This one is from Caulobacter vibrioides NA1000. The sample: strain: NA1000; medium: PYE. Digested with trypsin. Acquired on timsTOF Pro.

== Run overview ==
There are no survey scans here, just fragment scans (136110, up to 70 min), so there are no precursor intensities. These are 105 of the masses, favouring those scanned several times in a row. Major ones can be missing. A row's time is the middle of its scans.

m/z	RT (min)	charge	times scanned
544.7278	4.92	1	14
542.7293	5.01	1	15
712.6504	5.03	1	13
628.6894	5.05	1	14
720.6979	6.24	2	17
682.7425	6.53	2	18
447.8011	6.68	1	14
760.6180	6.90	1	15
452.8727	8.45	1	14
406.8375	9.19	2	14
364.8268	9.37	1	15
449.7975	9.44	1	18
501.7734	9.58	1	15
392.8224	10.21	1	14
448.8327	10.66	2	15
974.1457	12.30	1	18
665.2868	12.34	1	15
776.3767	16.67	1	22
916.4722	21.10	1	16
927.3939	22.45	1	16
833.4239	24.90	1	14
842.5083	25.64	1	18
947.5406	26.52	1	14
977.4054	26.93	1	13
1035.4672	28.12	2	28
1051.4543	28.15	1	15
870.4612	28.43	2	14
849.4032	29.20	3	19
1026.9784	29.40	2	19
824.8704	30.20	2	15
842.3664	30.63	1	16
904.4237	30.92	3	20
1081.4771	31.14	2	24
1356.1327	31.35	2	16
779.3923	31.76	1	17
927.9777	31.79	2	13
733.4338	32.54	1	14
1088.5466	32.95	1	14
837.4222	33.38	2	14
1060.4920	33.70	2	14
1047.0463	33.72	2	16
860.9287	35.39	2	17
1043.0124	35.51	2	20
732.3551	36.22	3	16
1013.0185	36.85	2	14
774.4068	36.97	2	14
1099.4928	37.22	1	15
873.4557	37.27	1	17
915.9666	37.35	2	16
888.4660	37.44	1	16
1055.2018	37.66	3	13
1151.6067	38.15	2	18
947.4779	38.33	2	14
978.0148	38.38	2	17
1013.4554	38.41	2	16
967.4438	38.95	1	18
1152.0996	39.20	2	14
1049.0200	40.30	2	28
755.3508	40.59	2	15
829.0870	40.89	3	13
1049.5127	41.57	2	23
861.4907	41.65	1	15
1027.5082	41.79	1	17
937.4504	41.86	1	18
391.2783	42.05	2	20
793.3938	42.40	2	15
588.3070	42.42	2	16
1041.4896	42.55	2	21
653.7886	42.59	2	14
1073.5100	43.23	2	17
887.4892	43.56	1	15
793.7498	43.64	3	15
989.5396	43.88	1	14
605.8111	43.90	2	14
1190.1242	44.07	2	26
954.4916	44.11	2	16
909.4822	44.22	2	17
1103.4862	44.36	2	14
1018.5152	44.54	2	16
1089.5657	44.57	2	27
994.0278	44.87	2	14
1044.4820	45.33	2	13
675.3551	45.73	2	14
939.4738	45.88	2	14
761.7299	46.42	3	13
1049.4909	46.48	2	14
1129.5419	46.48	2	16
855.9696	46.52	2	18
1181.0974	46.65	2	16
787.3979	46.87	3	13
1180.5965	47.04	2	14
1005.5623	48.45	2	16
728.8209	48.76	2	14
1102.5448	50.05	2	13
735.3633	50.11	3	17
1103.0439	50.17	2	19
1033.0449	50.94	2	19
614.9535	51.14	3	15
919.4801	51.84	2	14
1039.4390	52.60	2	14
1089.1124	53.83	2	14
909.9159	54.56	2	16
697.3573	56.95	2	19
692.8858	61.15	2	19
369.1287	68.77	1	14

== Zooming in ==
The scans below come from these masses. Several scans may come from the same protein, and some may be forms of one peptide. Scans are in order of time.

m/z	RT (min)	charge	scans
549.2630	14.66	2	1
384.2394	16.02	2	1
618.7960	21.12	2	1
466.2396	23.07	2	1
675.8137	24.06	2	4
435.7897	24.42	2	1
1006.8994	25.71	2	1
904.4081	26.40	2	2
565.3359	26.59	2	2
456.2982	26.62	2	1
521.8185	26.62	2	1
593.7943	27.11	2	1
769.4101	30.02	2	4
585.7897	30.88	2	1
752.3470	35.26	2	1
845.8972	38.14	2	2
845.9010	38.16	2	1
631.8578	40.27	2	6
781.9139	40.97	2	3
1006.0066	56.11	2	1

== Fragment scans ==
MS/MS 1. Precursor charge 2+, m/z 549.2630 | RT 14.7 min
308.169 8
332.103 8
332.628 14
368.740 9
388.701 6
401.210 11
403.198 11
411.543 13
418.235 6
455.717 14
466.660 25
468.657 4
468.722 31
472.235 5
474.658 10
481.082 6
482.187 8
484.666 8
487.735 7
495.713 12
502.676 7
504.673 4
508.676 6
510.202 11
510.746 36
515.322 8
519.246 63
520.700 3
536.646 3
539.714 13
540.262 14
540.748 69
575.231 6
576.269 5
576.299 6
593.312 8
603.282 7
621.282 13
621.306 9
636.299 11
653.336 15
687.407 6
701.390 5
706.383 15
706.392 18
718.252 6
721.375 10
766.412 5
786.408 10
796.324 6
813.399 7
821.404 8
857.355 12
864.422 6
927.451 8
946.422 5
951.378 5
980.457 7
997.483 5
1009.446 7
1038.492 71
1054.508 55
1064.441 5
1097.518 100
Fragment assignments: none made
Matches: unassigned

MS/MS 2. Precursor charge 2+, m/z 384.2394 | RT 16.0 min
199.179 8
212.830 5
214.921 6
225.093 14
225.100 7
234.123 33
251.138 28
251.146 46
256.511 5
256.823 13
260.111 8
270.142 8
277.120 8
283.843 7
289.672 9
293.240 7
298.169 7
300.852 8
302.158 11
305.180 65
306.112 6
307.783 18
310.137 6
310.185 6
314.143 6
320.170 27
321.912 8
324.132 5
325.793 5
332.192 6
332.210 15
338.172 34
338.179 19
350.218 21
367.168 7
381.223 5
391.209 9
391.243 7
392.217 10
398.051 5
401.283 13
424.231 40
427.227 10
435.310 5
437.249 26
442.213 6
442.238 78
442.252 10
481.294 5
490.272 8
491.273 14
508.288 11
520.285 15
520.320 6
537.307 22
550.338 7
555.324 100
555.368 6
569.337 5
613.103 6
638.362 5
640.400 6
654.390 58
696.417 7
Fragment assignments:
305.180 → y3
442.238 → y4
555.324 → y5
654.390 → y6
424.231 → y4-H2O
537.307 → y5-H2O
320.170 → int LHS-H2O
338.179 → int LHS
350.218 → int VLH
437.249 → int VLHS
Matches:
1. LVLHSAK	high
Protein: Maleylpyruvate isomerase (CCNA_03683, A0A0H3CFM6)

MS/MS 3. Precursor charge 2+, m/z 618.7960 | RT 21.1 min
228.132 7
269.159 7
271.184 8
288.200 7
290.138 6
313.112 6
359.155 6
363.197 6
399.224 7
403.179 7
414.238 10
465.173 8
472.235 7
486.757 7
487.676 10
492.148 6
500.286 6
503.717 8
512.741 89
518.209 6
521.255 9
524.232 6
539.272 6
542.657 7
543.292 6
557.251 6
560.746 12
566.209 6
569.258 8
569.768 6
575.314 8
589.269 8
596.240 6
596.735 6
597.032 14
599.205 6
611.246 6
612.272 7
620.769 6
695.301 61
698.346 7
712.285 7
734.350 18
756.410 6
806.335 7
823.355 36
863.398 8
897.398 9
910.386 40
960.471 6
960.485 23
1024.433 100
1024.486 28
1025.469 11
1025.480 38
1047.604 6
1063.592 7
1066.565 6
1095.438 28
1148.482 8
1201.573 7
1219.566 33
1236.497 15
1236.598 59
Fragment assignments:
695.301 → y5
823.355 → y6
910.386 → y7
1024.433 → y8
569.258 → y9 2+
414.238 → b4
806.335 → y6-NH3
403.179 → y6-H2O 2+
503.717 → y8-H2O 2+
560.746 → y9-NH3 2+
Matches:
1. VINSQFEEDR	very high
Protein: Large ribosomal subunit protein bL9 (rplI, B8GVN4)

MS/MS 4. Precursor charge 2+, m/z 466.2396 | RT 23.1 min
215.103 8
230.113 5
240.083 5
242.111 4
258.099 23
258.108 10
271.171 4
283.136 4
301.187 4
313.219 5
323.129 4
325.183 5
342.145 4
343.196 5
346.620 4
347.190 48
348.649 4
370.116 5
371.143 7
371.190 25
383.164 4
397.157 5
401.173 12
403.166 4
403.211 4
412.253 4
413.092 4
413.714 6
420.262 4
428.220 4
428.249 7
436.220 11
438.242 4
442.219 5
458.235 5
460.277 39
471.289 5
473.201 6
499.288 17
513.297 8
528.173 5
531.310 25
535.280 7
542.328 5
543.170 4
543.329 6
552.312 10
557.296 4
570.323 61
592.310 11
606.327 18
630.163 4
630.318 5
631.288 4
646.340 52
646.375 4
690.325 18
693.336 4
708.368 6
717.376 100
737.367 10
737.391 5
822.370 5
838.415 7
Fragment assignments:
347.190 → y3
460.277 → y4
531.310 → y5
646.340 → y6
717.376 → y7
215.103 → b2
401.173 → b4
513.297 → y5-H2O
258.108 → int ADA
371.190 → int ADAI
428.249 → int DAIK
Matches:
1. DVADAIKAE	very high
Protein: Large ribosomal subunit protein bL9 (rplI, B8GVN4)

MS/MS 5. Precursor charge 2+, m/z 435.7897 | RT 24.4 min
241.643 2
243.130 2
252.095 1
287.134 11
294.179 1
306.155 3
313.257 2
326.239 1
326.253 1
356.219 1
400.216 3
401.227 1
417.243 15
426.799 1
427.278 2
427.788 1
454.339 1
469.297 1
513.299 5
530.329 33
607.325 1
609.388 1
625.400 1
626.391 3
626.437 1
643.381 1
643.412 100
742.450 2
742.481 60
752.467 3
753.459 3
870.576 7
Fragment assignments:
417.243 → y3
530.329 → y4
643.412 → y5
742.481 → y6
454.339 → b4
287.134 → y2-NH3
400.216 → y3-NH3
513.299 → y4-NH3
625.400 → y5-H2O
626.391 → y5-NH3
313.257 → a3
427.278 → parent-NH3 2+
870.576 → parent
356.219 → int LLE
Matches:
1. KVILLER	very high
Protein: Large ribosomal subunit protein bL9 (rplI, B8GVN4)

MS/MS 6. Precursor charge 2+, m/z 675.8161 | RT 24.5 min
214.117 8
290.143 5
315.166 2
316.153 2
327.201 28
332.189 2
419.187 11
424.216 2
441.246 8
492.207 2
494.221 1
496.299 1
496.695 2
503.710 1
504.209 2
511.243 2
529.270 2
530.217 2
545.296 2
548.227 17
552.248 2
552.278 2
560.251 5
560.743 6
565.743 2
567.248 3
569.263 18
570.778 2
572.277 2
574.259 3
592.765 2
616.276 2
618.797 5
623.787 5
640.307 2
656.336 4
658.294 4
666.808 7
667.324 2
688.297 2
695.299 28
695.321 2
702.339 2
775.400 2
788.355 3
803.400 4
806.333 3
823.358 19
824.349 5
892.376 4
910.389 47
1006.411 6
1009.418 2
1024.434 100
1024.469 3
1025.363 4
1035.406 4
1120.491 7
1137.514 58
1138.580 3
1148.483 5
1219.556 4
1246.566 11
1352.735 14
Compared with scan 3, the neutral mass is about 114.04 Da heavier. Recurring here: scan 3's y5, y6, y7, y8 and y9 2+.
Fragment assignments:
290.143 → y2
419.187 → y3
548.227 → y4
695.299 → y5
823.358 → y6
910.389 → y7
1024.434 → y8
1137.514 → y9
569.263 → y9 2+
618.797 → y10 2+
214.117 → b2
327.201 → b3
441.246 → b4
656.336 → b6
803.400 → b7
530.217 → y4-H2O
806.333 → y6-NH3
892.376 → y7-H2O
1006.411 → y8-H2O
503.710 → y8-H2O 2+
504.209 → y8-NH3 2+
1120.491 → y9-NH3
560.251 → y9-H2O 2+
560.743 → y9-NH3 2+
1219.556 → y10-NH3
424.216 → b4-NH3
511.243 → b5-NH3
666.808 → parent-H2O 2+
315.166 → int INS
492.207 → int SQFE
Matches:
1. NVINSQFEEDR	very high
Protein: Large ribosomal subunit protein bL9 (rplI, B8GVN4)

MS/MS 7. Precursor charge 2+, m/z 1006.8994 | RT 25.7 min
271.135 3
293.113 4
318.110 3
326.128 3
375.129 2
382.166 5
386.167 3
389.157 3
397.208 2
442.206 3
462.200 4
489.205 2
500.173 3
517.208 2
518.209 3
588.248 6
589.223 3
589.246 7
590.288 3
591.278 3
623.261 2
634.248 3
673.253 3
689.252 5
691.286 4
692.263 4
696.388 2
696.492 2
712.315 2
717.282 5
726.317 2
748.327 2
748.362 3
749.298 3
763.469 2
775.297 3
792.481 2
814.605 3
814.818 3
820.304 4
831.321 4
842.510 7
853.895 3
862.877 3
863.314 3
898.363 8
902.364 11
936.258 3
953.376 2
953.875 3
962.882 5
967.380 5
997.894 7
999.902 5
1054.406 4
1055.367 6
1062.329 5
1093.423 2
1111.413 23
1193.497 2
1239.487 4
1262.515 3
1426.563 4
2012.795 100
Fragment assignments:
382.166 → y3
634.248 → y5
820.304 → y7
967.380 → y8
1054.406 → y9
1111.413 → y10
1239.487 → y12
386.167 → b4
517.208 → b5
588.248 → b6
717.282 → b7
831.321 → b9
902.364 → b10
1193.497 → b13
673.253 → y6-H2O
1093.423 → y10-H2O
962.882 → y19-NH3 2+
500.173 → b5-NH3
953.376 → b19-H2O 2+
953.875 → b19-NH3 2+
997.894 → parent-H2O 2+
2012.795 → parent
318.110 → int DMA
Matches:
1. AAQDMAEGGAGSFEGDHYEA	very high
Protein: Large ribosomal subunit protein bL9 (rplI, B8GVN4)

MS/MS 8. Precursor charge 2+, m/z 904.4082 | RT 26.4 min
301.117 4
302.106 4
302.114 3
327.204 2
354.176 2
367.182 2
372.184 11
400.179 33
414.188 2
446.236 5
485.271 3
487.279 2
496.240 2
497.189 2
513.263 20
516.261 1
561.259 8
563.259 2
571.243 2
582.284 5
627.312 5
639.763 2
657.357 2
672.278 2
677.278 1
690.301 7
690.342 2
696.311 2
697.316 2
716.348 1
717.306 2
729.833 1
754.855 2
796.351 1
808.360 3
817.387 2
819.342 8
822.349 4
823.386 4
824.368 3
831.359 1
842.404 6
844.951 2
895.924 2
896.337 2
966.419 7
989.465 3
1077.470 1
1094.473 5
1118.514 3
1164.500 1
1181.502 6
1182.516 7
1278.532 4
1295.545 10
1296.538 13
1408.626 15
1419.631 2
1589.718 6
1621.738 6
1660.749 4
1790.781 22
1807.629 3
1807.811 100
Fragment assignments:
446.236 → y4
561.259 → y5
690.301 → y6
819.342 → y7
966.419 → y8
1094.473 → y9
1181.502 → y10
1295.545 → y11
1408.626 → y12
1621.738 → y14
301.117 → b3
400.179 → b4
513.263 → b5
627.312 → b6
842.404 → b8
989.465 → b9
1118.514 → b10
1589.718 → b14
1660.749 → b15
1278.532 → y11-NH3
639.763 → y11-NH3 2+
696.311 → y12-NH3 2+
496.240 → b5-NH3
697.316 → b7-NH3
372.184 → a4
485.271 → a5
1807.811 → parent
327.204 → int NVI
1296.538 → y11 isotope
Matches:
1. GENVINSQFEEDRAAE	very high
Protein: Large ribosomal subunit protein bL9 (rplI, B8GVN4)

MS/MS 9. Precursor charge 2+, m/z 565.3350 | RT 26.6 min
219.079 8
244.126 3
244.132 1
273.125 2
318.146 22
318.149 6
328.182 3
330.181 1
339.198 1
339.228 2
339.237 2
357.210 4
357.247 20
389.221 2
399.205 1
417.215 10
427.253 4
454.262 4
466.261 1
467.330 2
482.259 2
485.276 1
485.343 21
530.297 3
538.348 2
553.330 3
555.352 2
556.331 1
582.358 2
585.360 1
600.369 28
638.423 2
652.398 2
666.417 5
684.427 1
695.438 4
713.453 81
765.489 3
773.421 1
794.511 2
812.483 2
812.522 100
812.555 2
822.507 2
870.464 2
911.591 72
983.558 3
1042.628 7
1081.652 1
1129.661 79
Fragment assignments:
357.247 → y3
485.343 → y4
600.369 → y5
713.453 → y6
812.522 → y7
911.591 → y8
1042.628 → y9
219.079 → b2
318.149 → b3
417.215 → b4
530.297 → b5
773.421 → b7
870.464 → b8
983.558 → b9
339.237 → y3-H2O
467.330 → y4-H2O
582.358 → y5-H2O
695.438 → y6-H2O
794.511 → y7-H2O
399.205 → b4-H2O
389.221 → a4
556.331 → parent-H2O 2+
1129.661 → parent
330.181 → int MVV
357.210 → int LDK
427.253 → int VVLD
454.262 → int LDKP
Matches:
1. SMVVLDKPIK	very high
Protein: Large ribosomal subunit protein bL9 (rplI, B8GVN4)

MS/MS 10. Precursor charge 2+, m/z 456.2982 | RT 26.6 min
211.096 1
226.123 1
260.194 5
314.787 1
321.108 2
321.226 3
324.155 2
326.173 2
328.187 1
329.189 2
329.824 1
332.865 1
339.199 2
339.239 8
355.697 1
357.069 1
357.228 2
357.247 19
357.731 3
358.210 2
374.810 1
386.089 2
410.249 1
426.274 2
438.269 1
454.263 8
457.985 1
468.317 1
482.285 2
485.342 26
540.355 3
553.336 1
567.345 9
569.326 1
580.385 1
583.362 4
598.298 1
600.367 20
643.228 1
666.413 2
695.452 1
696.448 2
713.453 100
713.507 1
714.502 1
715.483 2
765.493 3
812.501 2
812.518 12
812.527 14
Relative to scan 9, this peptide measures about 218.07 Da lighter. The peaks in common include scan 9's y3, y4, y5, y6 and y7. Shifted by that mass: that scan's b9 to 765.493 (b7 here).
Fragment assignments:
260.194 → y2
357.247 → y3
485.342 → y4
600.367 → y5
713.453 → y6
357.228 → y6 2+
812.527 → y7
765.493 → b7
339.239 → y3-H2O
468.317 → y4-NH3
695.452 → y6-H2O
328.187 → int VLD
454.263 → int LDKP
Matches:
1. VVLDKPIK	very high
Protein: Large ribosomal subunit protein bL9 (rplI, B8GVN4)

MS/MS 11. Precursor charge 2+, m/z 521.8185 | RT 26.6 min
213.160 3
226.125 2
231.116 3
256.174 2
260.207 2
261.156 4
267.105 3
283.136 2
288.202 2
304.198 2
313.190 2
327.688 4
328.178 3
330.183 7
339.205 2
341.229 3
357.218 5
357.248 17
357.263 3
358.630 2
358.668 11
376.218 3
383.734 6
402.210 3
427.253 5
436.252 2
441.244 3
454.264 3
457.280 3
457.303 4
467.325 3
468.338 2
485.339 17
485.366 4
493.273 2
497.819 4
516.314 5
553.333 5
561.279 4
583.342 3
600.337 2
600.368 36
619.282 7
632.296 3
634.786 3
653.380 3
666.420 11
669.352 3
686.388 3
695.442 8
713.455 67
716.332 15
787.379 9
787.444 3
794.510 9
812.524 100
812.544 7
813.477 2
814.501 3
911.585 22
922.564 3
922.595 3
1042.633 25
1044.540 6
Against scan 9, this peptide measures about 87.03 Da lighter. Recurring here: scan 9's y3, y4, y5, y6, y7 and y8. Shifted by that mass: scan 9's b3 to 231.116 (b2 here), b4 to 330.183 (b3 here), b7 to 686.388 (b6 here).
Fragment assignments:
357.248 → y3
485.339 → y4
600.368 → y5
713.455 → y6
812.524 → y7
911.585 → y8
231.116 → b2
330.183 → b3
686.388 → b6
583.342 → y5-NH3
695.442 → y6-H2O
794.510 → y7-H2O
669.352 → b6-NH3
1042.633 → parent
213.160 → int VL
427.253 → int VVLD
454.264 → int LDKP
Matches:
1. MVVLDKPIK	very high
Protein: Large ribosomal subunit protein bL9 (rplI, B8GVN4)

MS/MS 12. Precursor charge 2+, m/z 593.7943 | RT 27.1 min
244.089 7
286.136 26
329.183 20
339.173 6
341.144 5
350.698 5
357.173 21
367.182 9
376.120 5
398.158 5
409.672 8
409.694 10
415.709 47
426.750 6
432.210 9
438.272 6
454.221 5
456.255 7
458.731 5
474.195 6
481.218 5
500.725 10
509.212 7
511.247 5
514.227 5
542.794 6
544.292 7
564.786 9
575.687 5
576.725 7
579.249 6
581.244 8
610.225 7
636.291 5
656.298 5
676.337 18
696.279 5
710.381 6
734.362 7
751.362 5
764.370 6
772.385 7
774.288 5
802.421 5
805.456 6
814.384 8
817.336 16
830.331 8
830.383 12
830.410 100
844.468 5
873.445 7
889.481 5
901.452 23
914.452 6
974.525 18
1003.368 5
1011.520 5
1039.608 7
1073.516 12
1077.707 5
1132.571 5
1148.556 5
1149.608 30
Fragment assignments:
432.210 → y4
676.337 → y6
367.182 → y7 2+
830.410 → y8
415.709 → y8 2+
901.452 → y9
286.136 → b3
357.173 → b4
454.221 → b5
511.247 → b6
244.089 → int GDA
341.144 → int GDAP
514.227 → int PGPFD
Matches:
1. IGDAPGPFDAAR	high
Protein: Glutamine amidotransferase, class I (CCNA_03234, A0A0H3CCN4)

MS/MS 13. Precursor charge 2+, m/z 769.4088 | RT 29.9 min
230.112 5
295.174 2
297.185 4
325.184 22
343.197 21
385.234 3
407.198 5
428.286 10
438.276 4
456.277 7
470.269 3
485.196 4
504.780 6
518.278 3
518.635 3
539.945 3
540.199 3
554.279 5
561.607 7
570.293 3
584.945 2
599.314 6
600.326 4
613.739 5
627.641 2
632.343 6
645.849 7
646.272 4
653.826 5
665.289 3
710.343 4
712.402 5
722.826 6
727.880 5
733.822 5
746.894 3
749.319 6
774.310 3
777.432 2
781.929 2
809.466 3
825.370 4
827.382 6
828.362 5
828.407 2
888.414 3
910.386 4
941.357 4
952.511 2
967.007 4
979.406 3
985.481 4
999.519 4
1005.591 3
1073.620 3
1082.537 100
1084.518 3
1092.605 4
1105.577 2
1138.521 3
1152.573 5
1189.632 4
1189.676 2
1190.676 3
Fragment assignments:
888.414 → y8
985.481 → y9
1082.537 → y10
230.112 → b3
343.197 → b4
456.277 → b5
407.198 → y7-H2O 2+
645.849 → y12-H2O 2+
325.184 → b4-H2O
438.276 → b5-H2O
428.286 → a5
Matches:
1. AASILPPGAQQPTMR	low
Protein: Type I protein secretion ATP-binding protein RsaD (rsaD, A0A0H3C5F7), if the peptide is right

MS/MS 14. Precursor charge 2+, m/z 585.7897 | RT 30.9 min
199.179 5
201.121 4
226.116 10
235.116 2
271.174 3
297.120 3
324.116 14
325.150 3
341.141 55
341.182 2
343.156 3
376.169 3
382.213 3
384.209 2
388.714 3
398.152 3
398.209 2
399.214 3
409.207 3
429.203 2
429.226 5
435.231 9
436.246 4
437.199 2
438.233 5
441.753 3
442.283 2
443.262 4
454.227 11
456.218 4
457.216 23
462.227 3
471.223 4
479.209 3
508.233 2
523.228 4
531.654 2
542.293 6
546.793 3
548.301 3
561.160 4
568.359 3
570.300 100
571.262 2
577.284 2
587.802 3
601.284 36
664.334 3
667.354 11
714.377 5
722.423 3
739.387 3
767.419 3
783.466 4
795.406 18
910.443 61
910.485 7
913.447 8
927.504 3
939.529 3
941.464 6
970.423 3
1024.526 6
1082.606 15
Fragment assignments:
376.169 → y3
601.284 → y5
457.216 → b4
570.300 → b5
667.354 → b6
795.406 → b7
398.209 → b7 2+
910.443 → b8
767.419 → a7
577.284 → parent-NH3 2+
226.116 → int PQ
341.141 → int PQD
454.227 → int LPQD
Matches:
1. HVGYLPQDIE	high
Protein: Type I protein secretion ATP-binding protein RsaD (rsaD, A0A0H3C5F7)

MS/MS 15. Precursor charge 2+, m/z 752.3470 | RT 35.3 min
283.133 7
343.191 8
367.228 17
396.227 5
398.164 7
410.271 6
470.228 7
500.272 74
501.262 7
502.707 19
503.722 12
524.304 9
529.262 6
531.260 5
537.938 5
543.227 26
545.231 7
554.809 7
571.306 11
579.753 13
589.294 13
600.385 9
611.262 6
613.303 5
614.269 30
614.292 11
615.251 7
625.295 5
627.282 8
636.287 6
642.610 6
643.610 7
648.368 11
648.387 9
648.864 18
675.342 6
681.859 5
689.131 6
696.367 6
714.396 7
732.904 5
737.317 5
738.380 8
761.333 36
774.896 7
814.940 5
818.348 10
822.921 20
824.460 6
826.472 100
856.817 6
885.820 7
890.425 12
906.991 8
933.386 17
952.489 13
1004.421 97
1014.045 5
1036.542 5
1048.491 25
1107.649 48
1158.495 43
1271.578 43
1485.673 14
Fragment assignments:
500.272 → y5
571.306 → y6
890.425 → y9
543.227 → b5
614.269 → b6
761.333 → b7
818.348 → b8
933.386 → b9
1004.421 → b10
502.707 → b10 2+
1158.495 → b12
579.753 → b12 2+
1271.578 → b13
636.287 → b13 2+
627.282 → b13-H2O 2+
Matches:
1. HGQGYAFGDAPGLVD	very high
Protein: Maleylpyruvate isomerase (CCNA_03683, A0A0H3CFM6)

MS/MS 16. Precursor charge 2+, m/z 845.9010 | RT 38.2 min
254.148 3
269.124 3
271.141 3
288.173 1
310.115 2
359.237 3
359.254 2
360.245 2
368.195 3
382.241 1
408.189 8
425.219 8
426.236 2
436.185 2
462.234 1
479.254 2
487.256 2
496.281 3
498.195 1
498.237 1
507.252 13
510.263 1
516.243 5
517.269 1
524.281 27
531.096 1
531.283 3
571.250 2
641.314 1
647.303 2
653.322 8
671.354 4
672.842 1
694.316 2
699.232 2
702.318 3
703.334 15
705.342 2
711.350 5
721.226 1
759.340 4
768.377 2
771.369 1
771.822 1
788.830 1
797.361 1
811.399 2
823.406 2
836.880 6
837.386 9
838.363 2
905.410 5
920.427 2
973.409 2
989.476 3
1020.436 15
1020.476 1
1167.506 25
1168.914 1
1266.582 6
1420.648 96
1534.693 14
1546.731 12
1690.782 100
Fragment assignments:
359.237 → y3
531.283 → y5
703.334 → y7
905.410 → y9
1020.436 → y10
1167.506 → y11
1266.582 → y12
1420.648 → y14
1534.693 → y15
271.141 → b3
368.195 → b4
425.219 → b5
524.281 → b6
671.354 → b7
702.318 → y14-NH3 2+
759.340 → y15-NH3 2+
408.189 → b5-NH3
507.252 → b6-NH3
768.377 → b8-H2O
836.880 → parent-H2O 2+
837.386 → parent-NH3 2+
1690.782 → parent
254.148 → int PGV
269.124 → int GNP
516.243 → int PGVFD
Matches:
1. VGNPGVFDMAGDGDALR	very high
Protein: Polysaccharide secretin protein hfsD (hfsD, A0A0H3C9A5)

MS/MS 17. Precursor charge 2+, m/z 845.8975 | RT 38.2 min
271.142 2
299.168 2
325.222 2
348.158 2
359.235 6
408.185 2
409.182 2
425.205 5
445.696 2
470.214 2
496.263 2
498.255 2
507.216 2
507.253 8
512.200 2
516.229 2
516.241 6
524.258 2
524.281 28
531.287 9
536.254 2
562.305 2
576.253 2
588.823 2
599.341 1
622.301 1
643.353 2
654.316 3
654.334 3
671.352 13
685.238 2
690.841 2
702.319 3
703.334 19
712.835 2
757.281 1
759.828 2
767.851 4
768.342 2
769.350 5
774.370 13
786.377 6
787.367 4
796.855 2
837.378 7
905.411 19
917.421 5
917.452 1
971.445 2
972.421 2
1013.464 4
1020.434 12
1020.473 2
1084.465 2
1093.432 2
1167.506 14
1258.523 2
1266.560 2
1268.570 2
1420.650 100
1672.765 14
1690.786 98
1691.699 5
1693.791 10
Same precursor as scan 16 and at about the same time. Recurring here: scan 16's y3, y5, y7, y9, y10, y11, y12 and y14.
Fragment assignments:
359.235 → y3
531.287 → y5
703.334 → y7
774.370 → y8
905.411 → y9
1020.434 → y10
1167.506 → y11
1266.560 → y12
1420.650 → y14
767.851 → y15 2+
271.142 → b3
524.281 → b6
671.352 → b7
786.377 → b8
917.421 → b9
702.319 → y14-NH3 2+
408.185 → b5-NH3
507.253 → b6-NH3
654.316 → b7-NH3
769.350 → b8-NH3
643.353 → a7
837.378 → parent-NH3 2+
1690.786 → parent
516.241 → int PGVFD
Matches:
1. VGNPGVFDMAGDGDALR	very high
Protein: Polysaccharide secretin protein hfsD (hfsD, A0A0H3C9A5)

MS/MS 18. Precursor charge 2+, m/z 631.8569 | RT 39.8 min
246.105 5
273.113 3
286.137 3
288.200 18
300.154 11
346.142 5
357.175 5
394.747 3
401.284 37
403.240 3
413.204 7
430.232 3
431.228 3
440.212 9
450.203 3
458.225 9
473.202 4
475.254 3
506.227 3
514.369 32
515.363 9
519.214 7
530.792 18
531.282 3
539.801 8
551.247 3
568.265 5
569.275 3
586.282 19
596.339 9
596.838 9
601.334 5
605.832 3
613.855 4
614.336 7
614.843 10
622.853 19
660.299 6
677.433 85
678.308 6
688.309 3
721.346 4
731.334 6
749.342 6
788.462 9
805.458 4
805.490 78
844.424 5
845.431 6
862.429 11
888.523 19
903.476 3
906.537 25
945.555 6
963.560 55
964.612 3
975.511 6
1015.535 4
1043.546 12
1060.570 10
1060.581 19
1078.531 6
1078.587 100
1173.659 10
Fragment assignments:
288.200 → y2
401.284 → y3
514.369 → y4
677.433 → y5
805.490 → y6
906.537 → y7
963.560 → y8
1078.587 → y9
539.801 → y9 2+
596.339 → y10 2+
300.154 → b3
357.175 → b4
458.225 → b5
586.282 → b6
749.342 → b7
862.429 → b8
975.511 → b9
788.462 → y6-NH3
888.523 → y7-H2O
945.555 → y8-H2O
1060.581 → y9-H2O
530.792 → y9-H2O 2+
531.282 → y9-NH3 2+
1173.659 → y10-H2O
440.212 → b5-H2O
568.265 → b6-H2O
731.334 → b7-H2O
844.424 → b8-H2O
721.346 → a7
622.853 → parent-H2O 2+
286.137 → int LDG
596.838 → y10 2+ isotope
Matches:
1. ALDGTQYILIR	very high
Protein: Large ribosomal subunit protein bL9 (rplI, B8GVN4)

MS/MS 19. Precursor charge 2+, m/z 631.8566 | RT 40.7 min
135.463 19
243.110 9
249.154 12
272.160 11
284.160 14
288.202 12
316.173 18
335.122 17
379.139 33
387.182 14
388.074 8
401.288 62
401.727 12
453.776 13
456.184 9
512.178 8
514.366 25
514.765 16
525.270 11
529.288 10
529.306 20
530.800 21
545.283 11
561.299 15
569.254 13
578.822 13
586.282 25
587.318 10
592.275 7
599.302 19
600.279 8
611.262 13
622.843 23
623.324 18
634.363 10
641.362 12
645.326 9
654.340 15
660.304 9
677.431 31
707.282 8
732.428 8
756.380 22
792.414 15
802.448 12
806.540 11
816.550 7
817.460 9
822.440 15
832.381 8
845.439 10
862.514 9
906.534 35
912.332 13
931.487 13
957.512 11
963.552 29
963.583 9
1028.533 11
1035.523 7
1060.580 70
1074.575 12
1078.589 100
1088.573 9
Same precursor as scan 18. The peaks in common include scan 18's b6, y2, y3, y4, y5, y7, y8 and y9.
Fragment assignments:
288.202 → y2
401.288 → y3
514.366 → y4
677.431 → y5
906.534 → y7
453.776 → y7 2+
963.552 → y8
1078.589 → y9
586.282 → b6
1060.580 → y9-H2O
530.800 → y9-H2O 2+
569.254 → b6-NH3
957.512 → b9-H2O
272.160 → a3
622.843 → parent-H2O 2+
Matches:
1. ALDGTQYILIR	very high
Protein: Large ribosomal subunit protein bL9 (rplI, B8GVN4)

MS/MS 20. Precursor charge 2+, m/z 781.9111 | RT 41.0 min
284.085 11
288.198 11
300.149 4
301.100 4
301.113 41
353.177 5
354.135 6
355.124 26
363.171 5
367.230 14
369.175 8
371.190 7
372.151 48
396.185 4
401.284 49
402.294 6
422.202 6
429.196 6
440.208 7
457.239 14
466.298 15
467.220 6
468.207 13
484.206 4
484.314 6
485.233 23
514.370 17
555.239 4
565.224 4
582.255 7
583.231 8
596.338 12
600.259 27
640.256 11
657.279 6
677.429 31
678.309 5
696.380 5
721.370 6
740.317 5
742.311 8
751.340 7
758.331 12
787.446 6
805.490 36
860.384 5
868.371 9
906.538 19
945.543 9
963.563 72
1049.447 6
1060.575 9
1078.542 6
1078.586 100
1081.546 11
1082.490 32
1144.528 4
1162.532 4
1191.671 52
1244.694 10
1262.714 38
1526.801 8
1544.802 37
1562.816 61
Relative to scan 18, the neutral mass is about 300.11 Da heavier. Shared peaks include scan 18's y3, y4, y5, y6, y7, y8, y9 and y10 2+. Shifted by that mass: that scan's b3 to 600.259 (b6 here), b4 to 657.279 (b7 here), b5 to 758.331 (b8 here), b7 to 1049.447 (b10 here), b8 to 1162.532 (b11 here).
Fragment assignments:
288.198 → y2
401.284 → y3
514.370 → y4
677.429 → y5
805.490 → y6
906.538 → y7
963.563 → y8
1078.586 → y9
1191.671 → y10
596.338 → y10 2+
1262.714 → y11
696.380 → y12 2+
301.113 → b3
372.151 → b4
485.233 → b5
600.259 → b6
657.279 → b7
758.331 → b8
1049.447 → b10
1162.532 → b11
945.543 → y8-H2O
1060.575 → y9-H2O
1244.694 → y11-H2O
284.085 → b3-NH3
354.135 → b4-H2O
355.124 → b4-NH3
467.220 → b5-H2O
468.207 → b5-NH3
582.255 → b6-H2O
583.231 → b6-NH3
640.256 → b7-NH3
740.317 → b8-H2O
868.371 → b9-H2O
1144.528 → b11-H2O
457.239 → a5
1562.816 → parent
371.190 → int GEAL
429.196 → int EALD
Matches:
1. NGEALDGTQYILIR	very high
Protein: Large ribosomal subunit protein bL9 (rplI, B8GVN4)

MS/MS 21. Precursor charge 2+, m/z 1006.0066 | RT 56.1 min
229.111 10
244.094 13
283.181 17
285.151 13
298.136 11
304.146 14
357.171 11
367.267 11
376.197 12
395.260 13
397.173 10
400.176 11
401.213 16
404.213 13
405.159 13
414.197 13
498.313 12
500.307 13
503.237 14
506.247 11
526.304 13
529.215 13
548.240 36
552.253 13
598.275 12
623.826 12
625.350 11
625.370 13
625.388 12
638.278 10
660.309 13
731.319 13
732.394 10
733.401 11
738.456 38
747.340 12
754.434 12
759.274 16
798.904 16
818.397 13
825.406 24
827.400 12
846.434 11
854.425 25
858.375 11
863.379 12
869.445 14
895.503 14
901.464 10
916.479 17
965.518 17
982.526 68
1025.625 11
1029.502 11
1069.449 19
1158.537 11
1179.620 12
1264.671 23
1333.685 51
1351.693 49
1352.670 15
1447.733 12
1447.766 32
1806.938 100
Fragment assignments:
304.146 → y3
660.309 → y6
747.340 → y7
818.397 → y8
1029.502 → y10
1158.537 → y11
526.304 → b5
625.370 → b6
738.456 → b7
982.526 → b9
1264.671 → b12
1351.693 → b13
1806.938 → b17
414.197 → y4-H2O
1333.685 → b13-H2O
1447.766 → b14-NH3
498.313 → a5
244.094 → int DQ
Matches:
1. MPALLVLDEPNASLDQVGE	moderate
2. MPALLVIDEPNASLDQVGE	very low
The sequence fits with Ile and with Leu.
Protein: Type I protein secretion ATP-binding protein RsaD (rsaD, A0A0H3C5F7)

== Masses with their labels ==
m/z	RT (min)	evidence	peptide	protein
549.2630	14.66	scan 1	unknown	-
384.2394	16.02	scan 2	LVLHSAK	Maleylpyruvate isomerase (A0A0H3CFM6)
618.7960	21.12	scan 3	VINSQFEEDR	rplI
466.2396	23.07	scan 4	DVADAIKAE	rplI
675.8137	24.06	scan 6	NVINSQFEEDR	rplI
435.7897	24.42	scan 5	KVILLER	rplI
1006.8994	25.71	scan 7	AAQDMAEGGAGSFEGDHYEA	rplI
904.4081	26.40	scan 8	GENVINSQFEEDRAAE	rplI
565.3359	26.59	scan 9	SMVVLDKPIK	rplI
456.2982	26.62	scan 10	VVLDKPIK	rplI
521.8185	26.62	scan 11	MVVLDKPIK	rplI
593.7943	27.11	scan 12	IGDAPGPFDAAR	Glutamine amidotransferase, class I (A0A0H3CCN4)
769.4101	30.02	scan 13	AASILPPGAQQPTMR (uncertain)	rsaD, if the peptide is right
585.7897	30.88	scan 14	HVGYLPQDIE	rsaD
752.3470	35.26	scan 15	HGQGYAFGDAPGLVD	Maleylpyruvate isomerase (A0A0H3CFM6)
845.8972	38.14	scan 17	VGNPGVFDMAGDGDALR	hfsD
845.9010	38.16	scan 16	VGNPGVFDMAGDGDALR	hfsD
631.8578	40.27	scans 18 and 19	ALDGTQYILIR	rplI
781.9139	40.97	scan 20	NGEALDGTQYILIR	rplI
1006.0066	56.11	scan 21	MPALLVLDEPNASLDQVGE (I or L uncertain)	rsaD

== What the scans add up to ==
- Scans 2 and 15: 2 peptides of Maleylpyruvate isomerase (CCNA_03683, A0A0H3CFM6). These scans cover residues 3-9 and 149-163 of its 210 residues.
- Scans 3, 4, 5, 6, 7, 8, 9, 10, 11, 18, 19 and 20: 11 peptides of Large ribosomal subunit protein bL9 (rplI, B8GVN4). These scans cover residues 2-8, 68-81, 97-105, 112-121, 157-172 and 175-194 of its 194 residues.
- Scans 14 and 21: 2 peptides of Type I protein secretion ATP-binding protein RsaD (rsaD, A0A0H3C5F7). These scans cover residues 406-415 and 484-502 of its 578 residues. Scan 13 may belong here too.